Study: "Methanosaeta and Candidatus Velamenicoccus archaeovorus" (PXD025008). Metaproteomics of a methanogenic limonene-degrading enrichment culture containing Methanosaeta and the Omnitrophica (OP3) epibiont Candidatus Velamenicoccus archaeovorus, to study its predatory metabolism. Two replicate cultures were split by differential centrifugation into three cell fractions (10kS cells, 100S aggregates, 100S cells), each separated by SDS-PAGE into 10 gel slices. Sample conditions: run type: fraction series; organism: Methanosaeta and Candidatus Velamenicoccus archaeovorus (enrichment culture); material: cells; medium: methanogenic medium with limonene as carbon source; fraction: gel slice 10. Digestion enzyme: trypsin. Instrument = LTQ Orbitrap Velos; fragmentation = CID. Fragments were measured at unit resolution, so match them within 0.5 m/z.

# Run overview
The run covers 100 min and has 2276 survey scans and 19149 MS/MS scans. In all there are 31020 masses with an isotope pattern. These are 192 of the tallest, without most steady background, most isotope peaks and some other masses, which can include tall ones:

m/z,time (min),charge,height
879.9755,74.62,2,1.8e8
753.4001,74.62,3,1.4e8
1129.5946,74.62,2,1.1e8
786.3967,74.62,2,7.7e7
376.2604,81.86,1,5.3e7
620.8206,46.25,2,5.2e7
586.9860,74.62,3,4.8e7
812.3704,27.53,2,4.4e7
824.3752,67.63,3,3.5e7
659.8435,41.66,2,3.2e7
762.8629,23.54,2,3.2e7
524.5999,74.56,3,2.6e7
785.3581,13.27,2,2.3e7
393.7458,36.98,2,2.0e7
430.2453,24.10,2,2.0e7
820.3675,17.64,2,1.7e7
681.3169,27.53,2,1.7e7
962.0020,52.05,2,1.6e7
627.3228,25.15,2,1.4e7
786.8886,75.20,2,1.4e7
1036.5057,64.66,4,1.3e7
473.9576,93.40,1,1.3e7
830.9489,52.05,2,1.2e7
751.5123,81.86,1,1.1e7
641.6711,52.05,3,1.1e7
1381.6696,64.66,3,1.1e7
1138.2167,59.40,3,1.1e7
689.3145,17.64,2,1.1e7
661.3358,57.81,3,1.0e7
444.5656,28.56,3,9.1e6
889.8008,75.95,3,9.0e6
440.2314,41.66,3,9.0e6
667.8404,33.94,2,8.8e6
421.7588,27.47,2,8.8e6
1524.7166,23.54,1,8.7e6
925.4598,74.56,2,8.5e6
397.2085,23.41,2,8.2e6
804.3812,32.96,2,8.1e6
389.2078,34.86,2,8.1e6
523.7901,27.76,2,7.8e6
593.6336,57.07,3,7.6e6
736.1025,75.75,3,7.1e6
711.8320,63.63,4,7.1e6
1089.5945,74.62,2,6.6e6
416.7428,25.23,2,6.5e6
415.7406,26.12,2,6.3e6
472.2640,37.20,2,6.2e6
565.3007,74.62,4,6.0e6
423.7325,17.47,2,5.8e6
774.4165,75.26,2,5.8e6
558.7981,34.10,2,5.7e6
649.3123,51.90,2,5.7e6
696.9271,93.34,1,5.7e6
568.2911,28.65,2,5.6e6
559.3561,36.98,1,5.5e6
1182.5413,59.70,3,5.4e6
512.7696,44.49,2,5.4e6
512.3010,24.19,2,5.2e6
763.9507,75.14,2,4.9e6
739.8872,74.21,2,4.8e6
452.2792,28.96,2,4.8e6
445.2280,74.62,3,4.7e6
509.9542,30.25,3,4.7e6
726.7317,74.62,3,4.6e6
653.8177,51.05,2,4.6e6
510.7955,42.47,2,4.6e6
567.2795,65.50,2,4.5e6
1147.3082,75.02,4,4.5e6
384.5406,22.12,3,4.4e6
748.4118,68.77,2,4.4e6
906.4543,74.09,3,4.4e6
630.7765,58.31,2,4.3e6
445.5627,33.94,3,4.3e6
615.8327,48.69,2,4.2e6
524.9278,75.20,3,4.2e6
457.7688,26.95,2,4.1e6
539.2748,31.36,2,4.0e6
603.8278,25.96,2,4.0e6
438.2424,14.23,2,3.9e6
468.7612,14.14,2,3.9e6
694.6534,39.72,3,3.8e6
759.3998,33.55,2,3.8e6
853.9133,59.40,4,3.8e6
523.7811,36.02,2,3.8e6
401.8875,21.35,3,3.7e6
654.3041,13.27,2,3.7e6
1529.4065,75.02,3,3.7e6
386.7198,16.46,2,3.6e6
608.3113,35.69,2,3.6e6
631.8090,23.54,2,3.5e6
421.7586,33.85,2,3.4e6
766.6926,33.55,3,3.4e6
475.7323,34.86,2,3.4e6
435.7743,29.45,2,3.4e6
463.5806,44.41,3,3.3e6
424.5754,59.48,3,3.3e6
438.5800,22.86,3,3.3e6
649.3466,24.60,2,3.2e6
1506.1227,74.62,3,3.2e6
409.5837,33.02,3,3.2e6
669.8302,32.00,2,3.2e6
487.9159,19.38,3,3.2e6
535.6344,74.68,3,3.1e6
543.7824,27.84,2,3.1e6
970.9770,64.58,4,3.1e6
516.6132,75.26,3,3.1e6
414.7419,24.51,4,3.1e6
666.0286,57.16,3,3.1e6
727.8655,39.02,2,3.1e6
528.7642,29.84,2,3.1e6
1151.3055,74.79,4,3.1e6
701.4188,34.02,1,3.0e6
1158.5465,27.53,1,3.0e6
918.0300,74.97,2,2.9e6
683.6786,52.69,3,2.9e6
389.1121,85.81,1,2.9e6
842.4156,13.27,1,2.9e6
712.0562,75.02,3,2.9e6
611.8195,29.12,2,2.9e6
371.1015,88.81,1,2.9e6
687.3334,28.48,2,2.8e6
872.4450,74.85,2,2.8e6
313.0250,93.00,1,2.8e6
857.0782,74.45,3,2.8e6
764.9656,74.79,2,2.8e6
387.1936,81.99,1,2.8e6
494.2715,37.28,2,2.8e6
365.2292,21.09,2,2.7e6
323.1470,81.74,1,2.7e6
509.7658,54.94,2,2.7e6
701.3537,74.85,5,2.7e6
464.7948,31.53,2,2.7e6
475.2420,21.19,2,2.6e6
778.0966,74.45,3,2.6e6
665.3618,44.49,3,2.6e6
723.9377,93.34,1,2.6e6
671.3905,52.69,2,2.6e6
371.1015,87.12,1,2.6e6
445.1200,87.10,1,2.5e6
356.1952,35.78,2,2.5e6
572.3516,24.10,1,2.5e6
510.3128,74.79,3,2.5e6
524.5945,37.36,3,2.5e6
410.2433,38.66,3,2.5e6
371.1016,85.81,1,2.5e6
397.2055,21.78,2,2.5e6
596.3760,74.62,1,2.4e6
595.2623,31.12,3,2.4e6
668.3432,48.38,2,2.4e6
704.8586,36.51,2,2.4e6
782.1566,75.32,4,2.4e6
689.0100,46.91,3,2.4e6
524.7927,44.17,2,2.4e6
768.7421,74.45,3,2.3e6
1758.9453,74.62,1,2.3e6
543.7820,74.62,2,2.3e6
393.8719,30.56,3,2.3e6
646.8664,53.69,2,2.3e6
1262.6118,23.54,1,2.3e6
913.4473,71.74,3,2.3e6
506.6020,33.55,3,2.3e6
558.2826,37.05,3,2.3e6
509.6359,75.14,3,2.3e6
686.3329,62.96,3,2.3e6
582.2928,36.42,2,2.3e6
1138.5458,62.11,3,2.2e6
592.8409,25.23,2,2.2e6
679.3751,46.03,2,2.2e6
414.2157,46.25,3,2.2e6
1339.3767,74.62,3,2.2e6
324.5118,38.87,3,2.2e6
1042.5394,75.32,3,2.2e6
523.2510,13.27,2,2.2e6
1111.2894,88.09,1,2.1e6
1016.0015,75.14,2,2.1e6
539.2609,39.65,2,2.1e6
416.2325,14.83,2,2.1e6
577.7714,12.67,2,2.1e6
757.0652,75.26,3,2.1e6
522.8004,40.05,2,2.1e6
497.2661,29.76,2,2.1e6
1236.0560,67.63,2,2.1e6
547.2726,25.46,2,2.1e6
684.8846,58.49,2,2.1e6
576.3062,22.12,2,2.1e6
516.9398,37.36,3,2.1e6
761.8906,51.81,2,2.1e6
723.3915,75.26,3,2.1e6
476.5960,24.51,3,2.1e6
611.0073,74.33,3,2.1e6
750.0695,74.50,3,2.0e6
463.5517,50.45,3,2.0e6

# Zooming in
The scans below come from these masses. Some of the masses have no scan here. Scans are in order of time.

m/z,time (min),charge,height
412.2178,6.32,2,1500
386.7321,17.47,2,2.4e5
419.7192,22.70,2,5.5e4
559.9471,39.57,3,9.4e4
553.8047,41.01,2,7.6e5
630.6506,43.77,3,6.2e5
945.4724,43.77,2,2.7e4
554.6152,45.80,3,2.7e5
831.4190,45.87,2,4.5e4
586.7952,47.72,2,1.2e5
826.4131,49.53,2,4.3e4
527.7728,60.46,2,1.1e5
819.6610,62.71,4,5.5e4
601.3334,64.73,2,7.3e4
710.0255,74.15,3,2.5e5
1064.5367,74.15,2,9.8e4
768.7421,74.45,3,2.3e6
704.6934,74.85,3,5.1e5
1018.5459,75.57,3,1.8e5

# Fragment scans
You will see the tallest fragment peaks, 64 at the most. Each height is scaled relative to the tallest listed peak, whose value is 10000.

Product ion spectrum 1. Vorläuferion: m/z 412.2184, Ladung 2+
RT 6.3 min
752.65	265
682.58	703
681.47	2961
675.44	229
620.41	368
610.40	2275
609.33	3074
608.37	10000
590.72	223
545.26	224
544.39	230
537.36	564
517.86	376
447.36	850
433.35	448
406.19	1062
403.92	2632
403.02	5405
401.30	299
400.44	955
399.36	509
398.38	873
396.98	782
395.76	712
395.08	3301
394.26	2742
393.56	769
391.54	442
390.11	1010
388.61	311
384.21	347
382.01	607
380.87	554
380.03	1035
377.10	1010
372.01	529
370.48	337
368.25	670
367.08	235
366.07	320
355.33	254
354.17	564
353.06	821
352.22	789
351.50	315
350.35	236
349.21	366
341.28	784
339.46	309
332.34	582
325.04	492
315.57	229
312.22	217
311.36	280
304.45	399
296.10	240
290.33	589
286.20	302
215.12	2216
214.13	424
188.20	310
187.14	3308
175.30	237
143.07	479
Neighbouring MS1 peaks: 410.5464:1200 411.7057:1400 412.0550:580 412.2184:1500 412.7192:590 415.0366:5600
Best match: AAAYAQTK (0.90)
Assignments:
143.07: b2
214.13: b3
377.10: b4 or y7++
403.02: p-H2O++
447.36: y4
681.47: y6
682.58: y6 isotope

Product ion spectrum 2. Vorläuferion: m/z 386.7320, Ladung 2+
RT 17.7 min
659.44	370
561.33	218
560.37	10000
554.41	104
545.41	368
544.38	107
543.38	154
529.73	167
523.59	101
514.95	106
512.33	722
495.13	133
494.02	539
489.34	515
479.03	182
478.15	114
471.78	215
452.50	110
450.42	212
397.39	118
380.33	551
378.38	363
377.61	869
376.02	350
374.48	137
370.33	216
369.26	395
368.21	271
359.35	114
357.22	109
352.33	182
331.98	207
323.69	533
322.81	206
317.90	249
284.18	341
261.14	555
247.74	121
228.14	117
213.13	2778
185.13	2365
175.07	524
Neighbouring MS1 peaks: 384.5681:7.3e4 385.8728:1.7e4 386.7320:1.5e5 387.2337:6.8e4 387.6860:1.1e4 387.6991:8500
Best match: IVAIDNK (0.95)
Assignments:
185.13: a2
213.13: b2
261.14: y2
284.18: b3
369.26: a4
376.02: y3
377.61: p-H2O++
489.34: y4
512.33: b5
560.37: y5
561.33: y5 isotope
659.44: y6

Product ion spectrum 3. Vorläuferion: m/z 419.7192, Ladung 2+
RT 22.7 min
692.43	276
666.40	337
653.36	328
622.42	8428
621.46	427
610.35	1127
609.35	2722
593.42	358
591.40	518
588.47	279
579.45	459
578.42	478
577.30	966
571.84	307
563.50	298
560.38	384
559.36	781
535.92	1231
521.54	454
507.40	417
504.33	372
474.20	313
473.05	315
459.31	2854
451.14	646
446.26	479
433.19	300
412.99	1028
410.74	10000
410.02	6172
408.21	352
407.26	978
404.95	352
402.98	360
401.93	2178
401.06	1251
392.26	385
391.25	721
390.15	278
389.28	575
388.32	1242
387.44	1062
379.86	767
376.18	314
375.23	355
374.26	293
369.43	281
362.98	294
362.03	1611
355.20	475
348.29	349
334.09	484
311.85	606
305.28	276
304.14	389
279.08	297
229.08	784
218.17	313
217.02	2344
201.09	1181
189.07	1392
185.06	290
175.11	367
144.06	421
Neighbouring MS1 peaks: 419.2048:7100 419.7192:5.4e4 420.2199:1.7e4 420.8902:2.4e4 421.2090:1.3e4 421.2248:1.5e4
Best match: DTYAGLAK (0.99)
Assignments:
189.07: a2
201.09: y2-NH3
217.02: b2
362.03: b3-H2O
362.98: b3-H2O isotope
388.32: y4
410.74: p-H2O++
433.19: b4-H2O
451.14: b4
459.31: y5
622.42: y6
692.43: b7

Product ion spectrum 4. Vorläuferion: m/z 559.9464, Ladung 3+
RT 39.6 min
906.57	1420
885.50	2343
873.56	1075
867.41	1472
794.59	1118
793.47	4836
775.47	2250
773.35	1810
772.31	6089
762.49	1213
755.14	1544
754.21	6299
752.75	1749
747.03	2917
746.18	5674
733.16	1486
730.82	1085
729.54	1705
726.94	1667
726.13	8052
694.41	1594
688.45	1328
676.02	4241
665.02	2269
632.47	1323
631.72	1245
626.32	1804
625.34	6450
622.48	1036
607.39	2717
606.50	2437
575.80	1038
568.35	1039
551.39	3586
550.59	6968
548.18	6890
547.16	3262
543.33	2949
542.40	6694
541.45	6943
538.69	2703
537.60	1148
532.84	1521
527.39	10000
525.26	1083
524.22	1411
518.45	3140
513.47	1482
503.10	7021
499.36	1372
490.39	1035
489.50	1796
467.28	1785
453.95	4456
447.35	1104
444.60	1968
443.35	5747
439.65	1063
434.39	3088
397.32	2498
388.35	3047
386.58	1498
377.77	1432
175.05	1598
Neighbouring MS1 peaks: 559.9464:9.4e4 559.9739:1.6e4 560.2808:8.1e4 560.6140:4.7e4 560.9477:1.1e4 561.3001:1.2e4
Best match: GHVLGETVLM[Oxidation]GTYER (0.99)
Assignments:
175.05: y1
397.32: b8++
443.35: y7++
453.95: b9++
467.28: y3
527.39: b10++
568.35: y4
606.50: b12++
625.34: y5
626.32: y5 isotope
694.41: b7
752.75: b14++
772.31: y6
773.35: y6 isotope
793.47: b8
794.59: b8 isotope
885.50: y7
906.57: b9

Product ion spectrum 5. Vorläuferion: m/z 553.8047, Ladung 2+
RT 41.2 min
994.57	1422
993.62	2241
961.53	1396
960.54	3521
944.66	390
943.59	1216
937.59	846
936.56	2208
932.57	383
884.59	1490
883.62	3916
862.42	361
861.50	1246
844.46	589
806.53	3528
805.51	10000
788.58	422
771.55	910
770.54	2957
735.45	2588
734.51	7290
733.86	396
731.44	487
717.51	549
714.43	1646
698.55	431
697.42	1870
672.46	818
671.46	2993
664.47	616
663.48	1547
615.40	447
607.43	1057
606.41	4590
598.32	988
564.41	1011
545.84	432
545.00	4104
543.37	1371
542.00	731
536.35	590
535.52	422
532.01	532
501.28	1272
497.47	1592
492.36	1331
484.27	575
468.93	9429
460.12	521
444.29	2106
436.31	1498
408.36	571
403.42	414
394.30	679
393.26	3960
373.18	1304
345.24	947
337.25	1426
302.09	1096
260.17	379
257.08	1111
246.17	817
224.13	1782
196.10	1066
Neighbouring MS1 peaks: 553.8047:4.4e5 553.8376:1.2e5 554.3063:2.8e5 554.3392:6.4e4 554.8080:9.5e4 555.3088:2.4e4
Best match: LGMAQNVFVK (0.99)
Assignments:
246.17: y2
302.09: b3
345.24: a4
373.18: b4
393.26: y3
394.30: y3 isotope
403.42: y7++
468.93: y8++
484.27: b5-NH3
492.36: y4
497.47: y9++
501.28: b5
545.00: p-H2O++
598.32: b6-NH3
606.41: y5
607.43: y5 isotope
615.40: b6
697.42: b7-NH3
698.55: b7-NH3 isotope
714.43: b7
717.51: y6-NH3
734.51: y6
735.45: y6 isotope
788.58: y7-NH3
805.51: y7
806.53: y7 isotope
844.46: b8-NH3
861.50: b8
862.42: b8 isotope
932.57: a9
936.56: y8
937.59: y8 isotope
943.59: b9-NH3
944.66: b9-NH3 isotope
960.54: b9
961.53: b9 isotope
993.62: y9
994.57: y9 isotope

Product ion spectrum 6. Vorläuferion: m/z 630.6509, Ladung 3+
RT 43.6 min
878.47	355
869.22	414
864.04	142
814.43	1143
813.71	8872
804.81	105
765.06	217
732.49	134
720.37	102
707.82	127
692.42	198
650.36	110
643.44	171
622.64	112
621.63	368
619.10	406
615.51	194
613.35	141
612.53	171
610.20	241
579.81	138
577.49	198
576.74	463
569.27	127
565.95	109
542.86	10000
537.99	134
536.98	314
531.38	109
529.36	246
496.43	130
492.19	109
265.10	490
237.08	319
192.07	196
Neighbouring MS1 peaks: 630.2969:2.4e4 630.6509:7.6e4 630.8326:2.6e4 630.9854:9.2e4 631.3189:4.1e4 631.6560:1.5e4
Best match: YTPNFDTGDHVVVINAK (0.90)
Assignments:
237.08: a2
265.10: b2
542.86: y15+++
765.06: y14++
813.71: y15++
878.47: b8-H2O

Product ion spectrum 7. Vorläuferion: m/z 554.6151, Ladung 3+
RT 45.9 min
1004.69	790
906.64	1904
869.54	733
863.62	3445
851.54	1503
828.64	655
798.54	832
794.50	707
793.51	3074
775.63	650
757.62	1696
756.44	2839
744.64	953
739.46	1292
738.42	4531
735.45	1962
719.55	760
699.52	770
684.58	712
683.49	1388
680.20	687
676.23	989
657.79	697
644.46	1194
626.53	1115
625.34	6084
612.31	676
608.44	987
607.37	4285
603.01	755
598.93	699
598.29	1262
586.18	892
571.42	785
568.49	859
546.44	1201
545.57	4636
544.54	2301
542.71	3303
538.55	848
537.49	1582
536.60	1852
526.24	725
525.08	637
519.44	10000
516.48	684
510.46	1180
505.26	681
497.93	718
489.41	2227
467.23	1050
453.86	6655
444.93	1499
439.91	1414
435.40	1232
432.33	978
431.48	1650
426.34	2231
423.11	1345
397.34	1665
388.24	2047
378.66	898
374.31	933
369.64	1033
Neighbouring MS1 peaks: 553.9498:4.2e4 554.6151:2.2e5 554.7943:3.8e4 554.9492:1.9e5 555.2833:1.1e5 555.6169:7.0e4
Compared with scan 4, this peptide measures about 15.99 Da lighter. Shared peaks include scan 4's b8, b8++, b9, b9++, y3, y4 and y5. Moved by the same mass, divided by the ion's charge: scan 4's b10++ to 519.44, b12++ to 598.29, b14++ to 744.64, y6 to 756.44, y7 to 869.54.
Best match: GHVLGETVLMGTYER (0.99)
Assignments:
397.34: b8++
435.40: y7++
444.93: b9-H2O++
453.86: b9++
467.23: y3
510.46: b10-H2O++
519.44: b10++
568.49: y4
598.29: b12++
625.34: y5
626.53: y5 isotope
680.20: b13++
735.45: b14-H2O++
744.64: b14++
756.44: y6
757.62: y6 isotope
793.51: b8
794.50: b8 isotope
869.54: y7
906.64: b9

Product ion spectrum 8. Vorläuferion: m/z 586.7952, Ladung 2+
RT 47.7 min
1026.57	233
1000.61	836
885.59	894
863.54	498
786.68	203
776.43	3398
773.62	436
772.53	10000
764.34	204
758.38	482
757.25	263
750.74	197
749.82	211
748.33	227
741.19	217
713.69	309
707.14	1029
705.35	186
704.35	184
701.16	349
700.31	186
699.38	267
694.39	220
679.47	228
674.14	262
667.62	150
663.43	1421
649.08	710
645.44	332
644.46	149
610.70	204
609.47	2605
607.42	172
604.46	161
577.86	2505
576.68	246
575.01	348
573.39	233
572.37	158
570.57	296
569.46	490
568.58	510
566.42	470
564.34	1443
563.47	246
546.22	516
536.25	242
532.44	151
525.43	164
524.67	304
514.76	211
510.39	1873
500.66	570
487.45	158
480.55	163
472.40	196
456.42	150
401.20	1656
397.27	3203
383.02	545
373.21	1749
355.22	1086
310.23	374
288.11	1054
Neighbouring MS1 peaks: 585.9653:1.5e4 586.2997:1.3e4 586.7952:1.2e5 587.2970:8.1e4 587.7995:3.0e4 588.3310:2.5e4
Best match: GDDIYVLSYK (0.99)
Assignments:
288.11: b3
310.23: y2
373.21: a4
397.27: y3
401.20: b4
510.39: y4
546.22: b5-H2O
564.34: b5
577.86: p-H2O++
609.47: y5
645.44: b6-H2O
663.43: b6
758.38: b7-H2O
772.53: y6
773.62: y6 isotope
776.43: b7
863.54: b8
885.59: y7
1000.61: y8
1026.57: b9

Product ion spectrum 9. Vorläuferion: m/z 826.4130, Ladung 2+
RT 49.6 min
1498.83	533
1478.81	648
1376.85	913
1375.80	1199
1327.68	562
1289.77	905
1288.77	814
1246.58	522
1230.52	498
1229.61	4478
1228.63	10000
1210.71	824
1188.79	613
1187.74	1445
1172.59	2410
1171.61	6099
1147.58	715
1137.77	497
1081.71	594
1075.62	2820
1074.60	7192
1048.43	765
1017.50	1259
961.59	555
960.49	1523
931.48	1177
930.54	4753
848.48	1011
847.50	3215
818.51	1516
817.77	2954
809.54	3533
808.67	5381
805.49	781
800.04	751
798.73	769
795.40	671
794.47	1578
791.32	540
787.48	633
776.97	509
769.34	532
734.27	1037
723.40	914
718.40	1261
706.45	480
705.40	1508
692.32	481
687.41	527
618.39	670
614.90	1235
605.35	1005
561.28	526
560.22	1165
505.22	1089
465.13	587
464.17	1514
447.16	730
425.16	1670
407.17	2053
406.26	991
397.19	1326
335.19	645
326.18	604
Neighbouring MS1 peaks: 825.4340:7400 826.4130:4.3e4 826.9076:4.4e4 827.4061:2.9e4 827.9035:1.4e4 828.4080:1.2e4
Best match: M[Oxidation]ESTINIENVVASTK (0.99)
Assignments:
335.19: y3
406.26: y4
447.16: b4-H2O
505.22: y5
560.22: b5-H2O
692.32: b6
718.40: y7
787.48: b7-H2O
805.49: b7
817.77: p-H2O++
847.50: y8
848.48: y8 isotope
960.49: y9
961.59: y9 isotope
1048.43: b9
1074.60: y10
1075.62: y10 isotope
1147.58: b10
1187.74: y11
1188.79: y11 isotope
1228.63: b11-H2O
1229.61: b11-H2O isotope
1246.58: b11
1288.77: y12
1375.80: y13
1376.85: y13 isotope

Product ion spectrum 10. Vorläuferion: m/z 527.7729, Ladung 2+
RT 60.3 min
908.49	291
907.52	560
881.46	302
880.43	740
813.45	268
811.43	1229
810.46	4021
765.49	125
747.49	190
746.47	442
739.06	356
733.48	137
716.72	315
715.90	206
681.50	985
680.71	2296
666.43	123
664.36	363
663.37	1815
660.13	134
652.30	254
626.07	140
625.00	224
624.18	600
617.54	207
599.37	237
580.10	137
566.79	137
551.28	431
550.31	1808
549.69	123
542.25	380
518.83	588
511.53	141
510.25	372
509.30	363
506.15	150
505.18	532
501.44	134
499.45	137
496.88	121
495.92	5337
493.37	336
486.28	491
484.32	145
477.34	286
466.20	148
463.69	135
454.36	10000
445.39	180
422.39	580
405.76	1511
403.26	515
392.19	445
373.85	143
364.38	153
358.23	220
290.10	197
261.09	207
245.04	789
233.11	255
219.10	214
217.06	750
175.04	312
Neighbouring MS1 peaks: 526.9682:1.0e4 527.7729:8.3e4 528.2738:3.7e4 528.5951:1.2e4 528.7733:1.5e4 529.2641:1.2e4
Best match: FPFLM[Oxidation]IDR (0.99)
Assignments:
175.04: y1
217.06: a2
245.04: b2
392.19: b3
403.26: y3
405.76: y6++
454.36: y7++
477.34: a4
505.18: b4
506.15: b4 isotope
518.83: p-H2O++
550.31: y4
551.28: y4 isotope
652.30: b5
663.37: y5
664.36: y5 isotope
810.46: y6
811.43: y6 isotope
880.43: b7
881.46: b7 isotope
907.52: y7
908.49: y7 isotope

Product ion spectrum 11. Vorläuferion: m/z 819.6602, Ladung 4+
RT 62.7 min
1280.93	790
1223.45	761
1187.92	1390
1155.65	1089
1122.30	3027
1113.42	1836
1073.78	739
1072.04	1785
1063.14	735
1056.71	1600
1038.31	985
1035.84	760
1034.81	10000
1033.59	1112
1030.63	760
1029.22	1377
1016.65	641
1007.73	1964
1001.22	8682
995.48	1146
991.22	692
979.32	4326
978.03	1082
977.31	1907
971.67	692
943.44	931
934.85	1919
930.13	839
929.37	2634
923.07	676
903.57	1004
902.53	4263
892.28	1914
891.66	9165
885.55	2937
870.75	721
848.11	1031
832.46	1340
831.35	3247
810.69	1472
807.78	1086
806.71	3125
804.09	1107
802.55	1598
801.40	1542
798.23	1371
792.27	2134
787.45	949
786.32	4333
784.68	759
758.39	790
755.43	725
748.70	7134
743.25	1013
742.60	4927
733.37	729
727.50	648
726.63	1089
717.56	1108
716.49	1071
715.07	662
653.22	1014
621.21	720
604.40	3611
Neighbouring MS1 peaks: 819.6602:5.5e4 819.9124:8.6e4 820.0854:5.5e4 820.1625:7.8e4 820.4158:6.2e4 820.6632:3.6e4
Best match: VEIGKDEVVITGMDKENVGQTMANIEQATR (0.99)
Assignments:
604.40: y5
653.22: b18+++
717.56: y6
748.70: b21+++
792.27: b22+++
831.35: y7 or y15++
891.66: b25+++
902.53: y8
903.57: y8 isotope
929.37: b17++
934.85: b26+++
979.32: b18++
1001.22: b28+++
1007.73: b19++
1033.59: y9
1034.81: b29+++
1072.04: b20++
1122.30: b21++
1187.92: b22++
1223.45: b23++

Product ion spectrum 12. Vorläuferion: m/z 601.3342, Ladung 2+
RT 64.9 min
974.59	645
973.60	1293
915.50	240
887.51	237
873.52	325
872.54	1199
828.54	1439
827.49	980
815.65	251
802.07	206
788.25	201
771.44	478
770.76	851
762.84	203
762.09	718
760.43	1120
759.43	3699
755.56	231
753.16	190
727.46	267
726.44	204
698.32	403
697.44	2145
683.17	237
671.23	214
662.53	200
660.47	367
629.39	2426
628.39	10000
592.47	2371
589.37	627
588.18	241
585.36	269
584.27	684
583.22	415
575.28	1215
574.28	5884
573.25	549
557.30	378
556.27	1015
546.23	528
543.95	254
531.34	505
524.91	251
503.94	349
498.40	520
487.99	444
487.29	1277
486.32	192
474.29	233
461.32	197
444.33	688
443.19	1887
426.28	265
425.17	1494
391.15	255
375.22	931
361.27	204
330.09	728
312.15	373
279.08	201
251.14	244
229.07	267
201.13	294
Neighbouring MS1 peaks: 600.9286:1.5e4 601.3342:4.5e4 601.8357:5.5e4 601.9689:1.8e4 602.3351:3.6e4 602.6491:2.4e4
Best match: DITLMPGVSIR (0.99)
Assignments:
201.13: a2
229.07: b2
312.15: b3-H2O
330.09: b3
375.22: y3
425.17: b4-H2O
443.19: b4
444.33: b4 isotope
474.29: y4
487.29: y9++
531.34: y5
556.27: b5-H2O
557.30: b5-H2O isotope
574.28: b5
575.28: b5 isotope
592.47: p-H2O++
628.39: y6
629.39: y6 isotope
759.43: y7
760.43: y7 isotope
827.49: b8
872.54: y8
873.52: y8 isotope
973.60: y9
974.59: y9 isotope

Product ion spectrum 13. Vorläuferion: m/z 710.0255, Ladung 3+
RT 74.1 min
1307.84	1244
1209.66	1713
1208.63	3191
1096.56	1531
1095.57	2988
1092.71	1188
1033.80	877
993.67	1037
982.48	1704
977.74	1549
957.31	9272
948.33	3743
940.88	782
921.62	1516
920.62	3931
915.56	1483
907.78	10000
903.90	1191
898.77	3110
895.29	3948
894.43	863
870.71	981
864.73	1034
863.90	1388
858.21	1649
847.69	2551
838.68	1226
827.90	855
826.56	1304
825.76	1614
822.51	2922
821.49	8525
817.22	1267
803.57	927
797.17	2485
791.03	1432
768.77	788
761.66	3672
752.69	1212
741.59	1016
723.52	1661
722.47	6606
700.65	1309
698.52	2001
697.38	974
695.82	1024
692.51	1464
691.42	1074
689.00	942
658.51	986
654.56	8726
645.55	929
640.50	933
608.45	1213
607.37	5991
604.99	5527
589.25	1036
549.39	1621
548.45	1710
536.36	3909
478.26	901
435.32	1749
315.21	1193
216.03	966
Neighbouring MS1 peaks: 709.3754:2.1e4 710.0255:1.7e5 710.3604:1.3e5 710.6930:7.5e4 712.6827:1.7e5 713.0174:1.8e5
Best match: SQVYEPDYLIVVDATLM[Oxidation]R (0.99)
Assignments:
216.03: b2
315.21: b3
435.32: y3
478.26: b4
536.36: y4
548.45: b9++
604.99: b10++
607.37: y5 or b5
645.55: b11-H2O++
654.56: b11++
722.47: y6
723.52: y6 isotope
752.69: y13-H2O++ or b13-H2O++
761.66: y13++ or b13++
797.17: b14++
821.49: y7
822.51: y7 isotope
838.68: b15-H2O++
847.69: b15++
895.29: b16-H2O++
903.90: b16++
907.78: y15++
920.62: y8
921.62: y8 isotope
957.31: y16++
977.74: b17++
982.48: b8
1095.57: b9
1096.56: b9 isotope
1208.63: b10
1209.66: b10 isotope
1307.84: b11

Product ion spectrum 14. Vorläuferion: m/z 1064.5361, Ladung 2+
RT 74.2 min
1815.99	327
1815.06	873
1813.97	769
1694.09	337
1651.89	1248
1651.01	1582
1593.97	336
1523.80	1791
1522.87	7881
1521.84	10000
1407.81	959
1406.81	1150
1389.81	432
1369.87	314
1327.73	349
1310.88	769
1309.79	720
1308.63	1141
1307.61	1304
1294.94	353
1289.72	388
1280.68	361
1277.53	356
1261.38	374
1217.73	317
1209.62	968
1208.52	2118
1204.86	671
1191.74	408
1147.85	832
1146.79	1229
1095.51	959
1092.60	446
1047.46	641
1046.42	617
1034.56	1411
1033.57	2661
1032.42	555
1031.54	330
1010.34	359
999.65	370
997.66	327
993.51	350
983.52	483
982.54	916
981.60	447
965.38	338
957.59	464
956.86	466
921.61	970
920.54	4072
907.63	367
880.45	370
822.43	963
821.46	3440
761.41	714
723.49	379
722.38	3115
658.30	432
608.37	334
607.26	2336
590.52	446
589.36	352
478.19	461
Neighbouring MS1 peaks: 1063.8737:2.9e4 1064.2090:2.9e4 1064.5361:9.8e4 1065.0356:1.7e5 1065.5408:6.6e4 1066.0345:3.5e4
Same neutral mass as scan 13, in a different charge state and at about the same time. Shared peaks include scan 13's b8, b9, b10, b11, y6, y7, y8 and y15++.
Best match: SQVYEPDYLIVVDATLM[Oxidation]R (0.99)
Assignments:
478.19: b4
607.26: b5
608.37: b5 isotope
722.38: y6
723.49: y6 isotope
761.41: y13++
821.46: y7
822.43: y7 isotope
907.63: y15++
920.54: y8
921.61: y8 isotope
965.38: b8-NH3
982.54: b8
983.52: b8 isotope
1033.57: y9
1034.56: y9 isotope
1095.51: b9
1146.79: y10
1147.85: y10 isotope
1191.74: b10-NH3
1208.52: b10
1209.62: b10 isotope
1289.72: b11-H2O
1307.61: b11
1308.63: b11 isotope
1389.81: b12-NH3
1406.81: b12
1407.81: b12 isotope
1521.84: y13
1522.87: y13 isotope
1651.01: y14
1651.89: y14 isotope
1813.97: y15
1815.06: y15 isotope

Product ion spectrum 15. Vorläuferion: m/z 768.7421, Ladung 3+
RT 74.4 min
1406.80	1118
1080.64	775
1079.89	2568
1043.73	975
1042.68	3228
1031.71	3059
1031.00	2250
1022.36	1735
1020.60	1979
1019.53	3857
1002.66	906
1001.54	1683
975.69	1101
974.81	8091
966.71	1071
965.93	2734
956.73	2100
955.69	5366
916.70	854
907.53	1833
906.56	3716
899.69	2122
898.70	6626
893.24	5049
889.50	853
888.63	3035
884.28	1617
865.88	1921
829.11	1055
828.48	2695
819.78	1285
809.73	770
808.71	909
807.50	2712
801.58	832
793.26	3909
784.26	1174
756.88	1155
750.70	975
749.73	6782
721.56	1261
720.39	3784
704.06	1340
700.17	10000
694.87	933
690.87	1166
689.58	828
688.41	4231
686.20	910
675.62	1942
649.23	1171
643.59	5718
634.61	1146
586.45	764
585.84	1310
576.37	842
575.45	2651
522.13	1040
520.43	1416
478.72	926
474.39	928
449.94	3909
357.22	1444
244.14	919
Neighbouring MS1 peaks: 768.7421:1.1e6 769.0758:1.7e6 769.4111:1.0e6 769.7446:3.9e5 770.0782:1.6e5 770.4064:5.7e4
Best match: GWLYEASVIDQSGPILTEVVK (0.99)
Assignments:
244.14: b2
357.22: b3
449.94: y8++
474.39: y4
520.43: b4
522.13: y10++
575.45: y5
576.37: y5 isotope
585.84: y11++
634.61: y12-H2O++
643.59: y12++
675.62: b12++
688.41: y6
689.58: y6 isotope
700.17: y13++
704.06: b13++
720.39: b6
721.56: b6 isotope
749.73: y14++
793.26: y15++
801.58: y7
807.50: b7
828.48: y16++
865.88: b16++
893.24: y17++
898.70: y8
899.69: y8 isotope
906.56: b8
907.53: b8 isotope
955.69: y9
956.73: y9 isotope
974.81: y18++
1001.54: b9-H2O
1002.66: b9-H2O isotope
1019.53: b9
1020.60: b9 isotope
1042.68: y10
1043.73: y10 isotope
1079.89: b20++
1406.80: b13

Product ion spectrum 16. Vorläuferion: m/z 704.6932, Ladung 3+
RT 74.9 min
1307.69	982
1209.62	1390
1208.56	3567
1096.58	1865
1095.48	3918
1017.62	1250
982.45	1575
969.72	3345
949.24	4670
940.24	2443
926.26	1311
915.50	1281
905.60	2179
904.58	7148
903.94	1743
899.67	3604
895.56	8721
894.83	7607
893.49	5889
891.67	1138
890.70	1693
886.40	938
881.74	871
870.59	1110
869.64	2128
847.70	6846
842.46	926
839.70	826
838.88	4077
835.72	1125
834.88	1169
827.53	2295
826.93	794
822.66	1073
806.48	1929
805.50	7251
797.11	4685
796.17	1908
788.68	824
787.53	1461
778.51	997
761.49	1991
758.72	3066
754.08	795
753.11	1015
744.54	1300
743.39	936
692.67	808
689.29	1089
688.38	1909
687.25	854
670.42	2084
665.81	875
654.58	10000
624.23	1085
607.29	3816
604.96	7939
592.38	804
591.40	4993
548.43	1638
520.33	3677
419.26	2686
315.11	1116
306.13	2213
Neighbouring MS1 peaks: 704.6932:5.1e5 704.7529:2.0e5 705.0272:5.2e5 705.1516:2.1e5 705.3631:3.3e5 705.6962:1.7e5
Compared with scan 13, this peptide measures about 16.00 Da lighter. The peaks in common include that scan's b9++, b10, b10++, b11, b11++, b14++, b15++ and b16++. Moved by the same mass, divided by the ion's charge: scan 13's b17++ to 969.72, y3 to 419.26, y4 to 520.33, y7 to 805.50, y8 to 904.58.
Best match: SQVYEPDYLIVVDATLMR (0.99)
Assignments:
306.13: y2
315.11: b3
419.26: y3
520.33: y4
548.43: b9++
591.40: y5
592.38: y5 isotope
604.96: b10++
607.29: b5
654.58: b11++
688.38: y6-H2O
689.29: y6-H2O isotope
744.54: y13-H2O++
761.49: b13++
797.11: b14++
805.50: y7
806.48: y7 isotope
847.70: b15++
899.67: y15++
903.94: b16++
904.58: y8
905.60: y8 isotope
949.24: y16++
969.72: b17++
982.45: b8
1017.62: y9
1095.48: b9
1096.58: b9 isotope
1208.56: b10
1209.62: b10 isotope
1307.69: b11

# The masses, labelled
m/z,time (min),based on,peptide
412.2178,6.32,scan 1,AAAYAQTK
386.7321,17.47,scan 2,IVAIDNK
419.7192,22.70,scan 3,DTYAGLAK
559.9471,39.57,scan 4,GHVLGETVLM[Oxidation]GTYER
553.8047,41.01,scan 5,LGMAQNVFVK
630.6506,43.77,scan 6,YTPNFDTGDHVVVINAK
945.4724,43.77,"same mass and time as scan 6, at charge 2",YTPNFDTGDHVVVINAK
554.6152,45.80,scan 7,GHVLGETVLMGTYER
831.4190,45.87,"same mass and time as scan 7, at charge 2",GHVLGETVLMGTYER
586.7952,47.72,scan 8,GDDIYVLSYK
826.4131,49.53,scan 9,M[Oxidation]ESTINIENVVASTK
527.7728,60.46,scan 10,FPFLM[Oxidation]IDR
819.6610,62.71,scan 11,VEIGKDEVVITGMDKENVGQTMANIEQATR
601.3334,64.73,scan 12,DITLMPGVSIR
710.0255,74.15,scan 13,SQVYEPDYLIVVDATLM[Oxidation]R
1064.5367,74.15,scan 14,SQVYEPDYLIVVDATLM[Oxidation]R
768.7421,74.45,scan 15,GWLYEASVIDQSGPILTEVVK
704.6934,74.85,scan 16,SQVYEPDYLIVVDATLMR
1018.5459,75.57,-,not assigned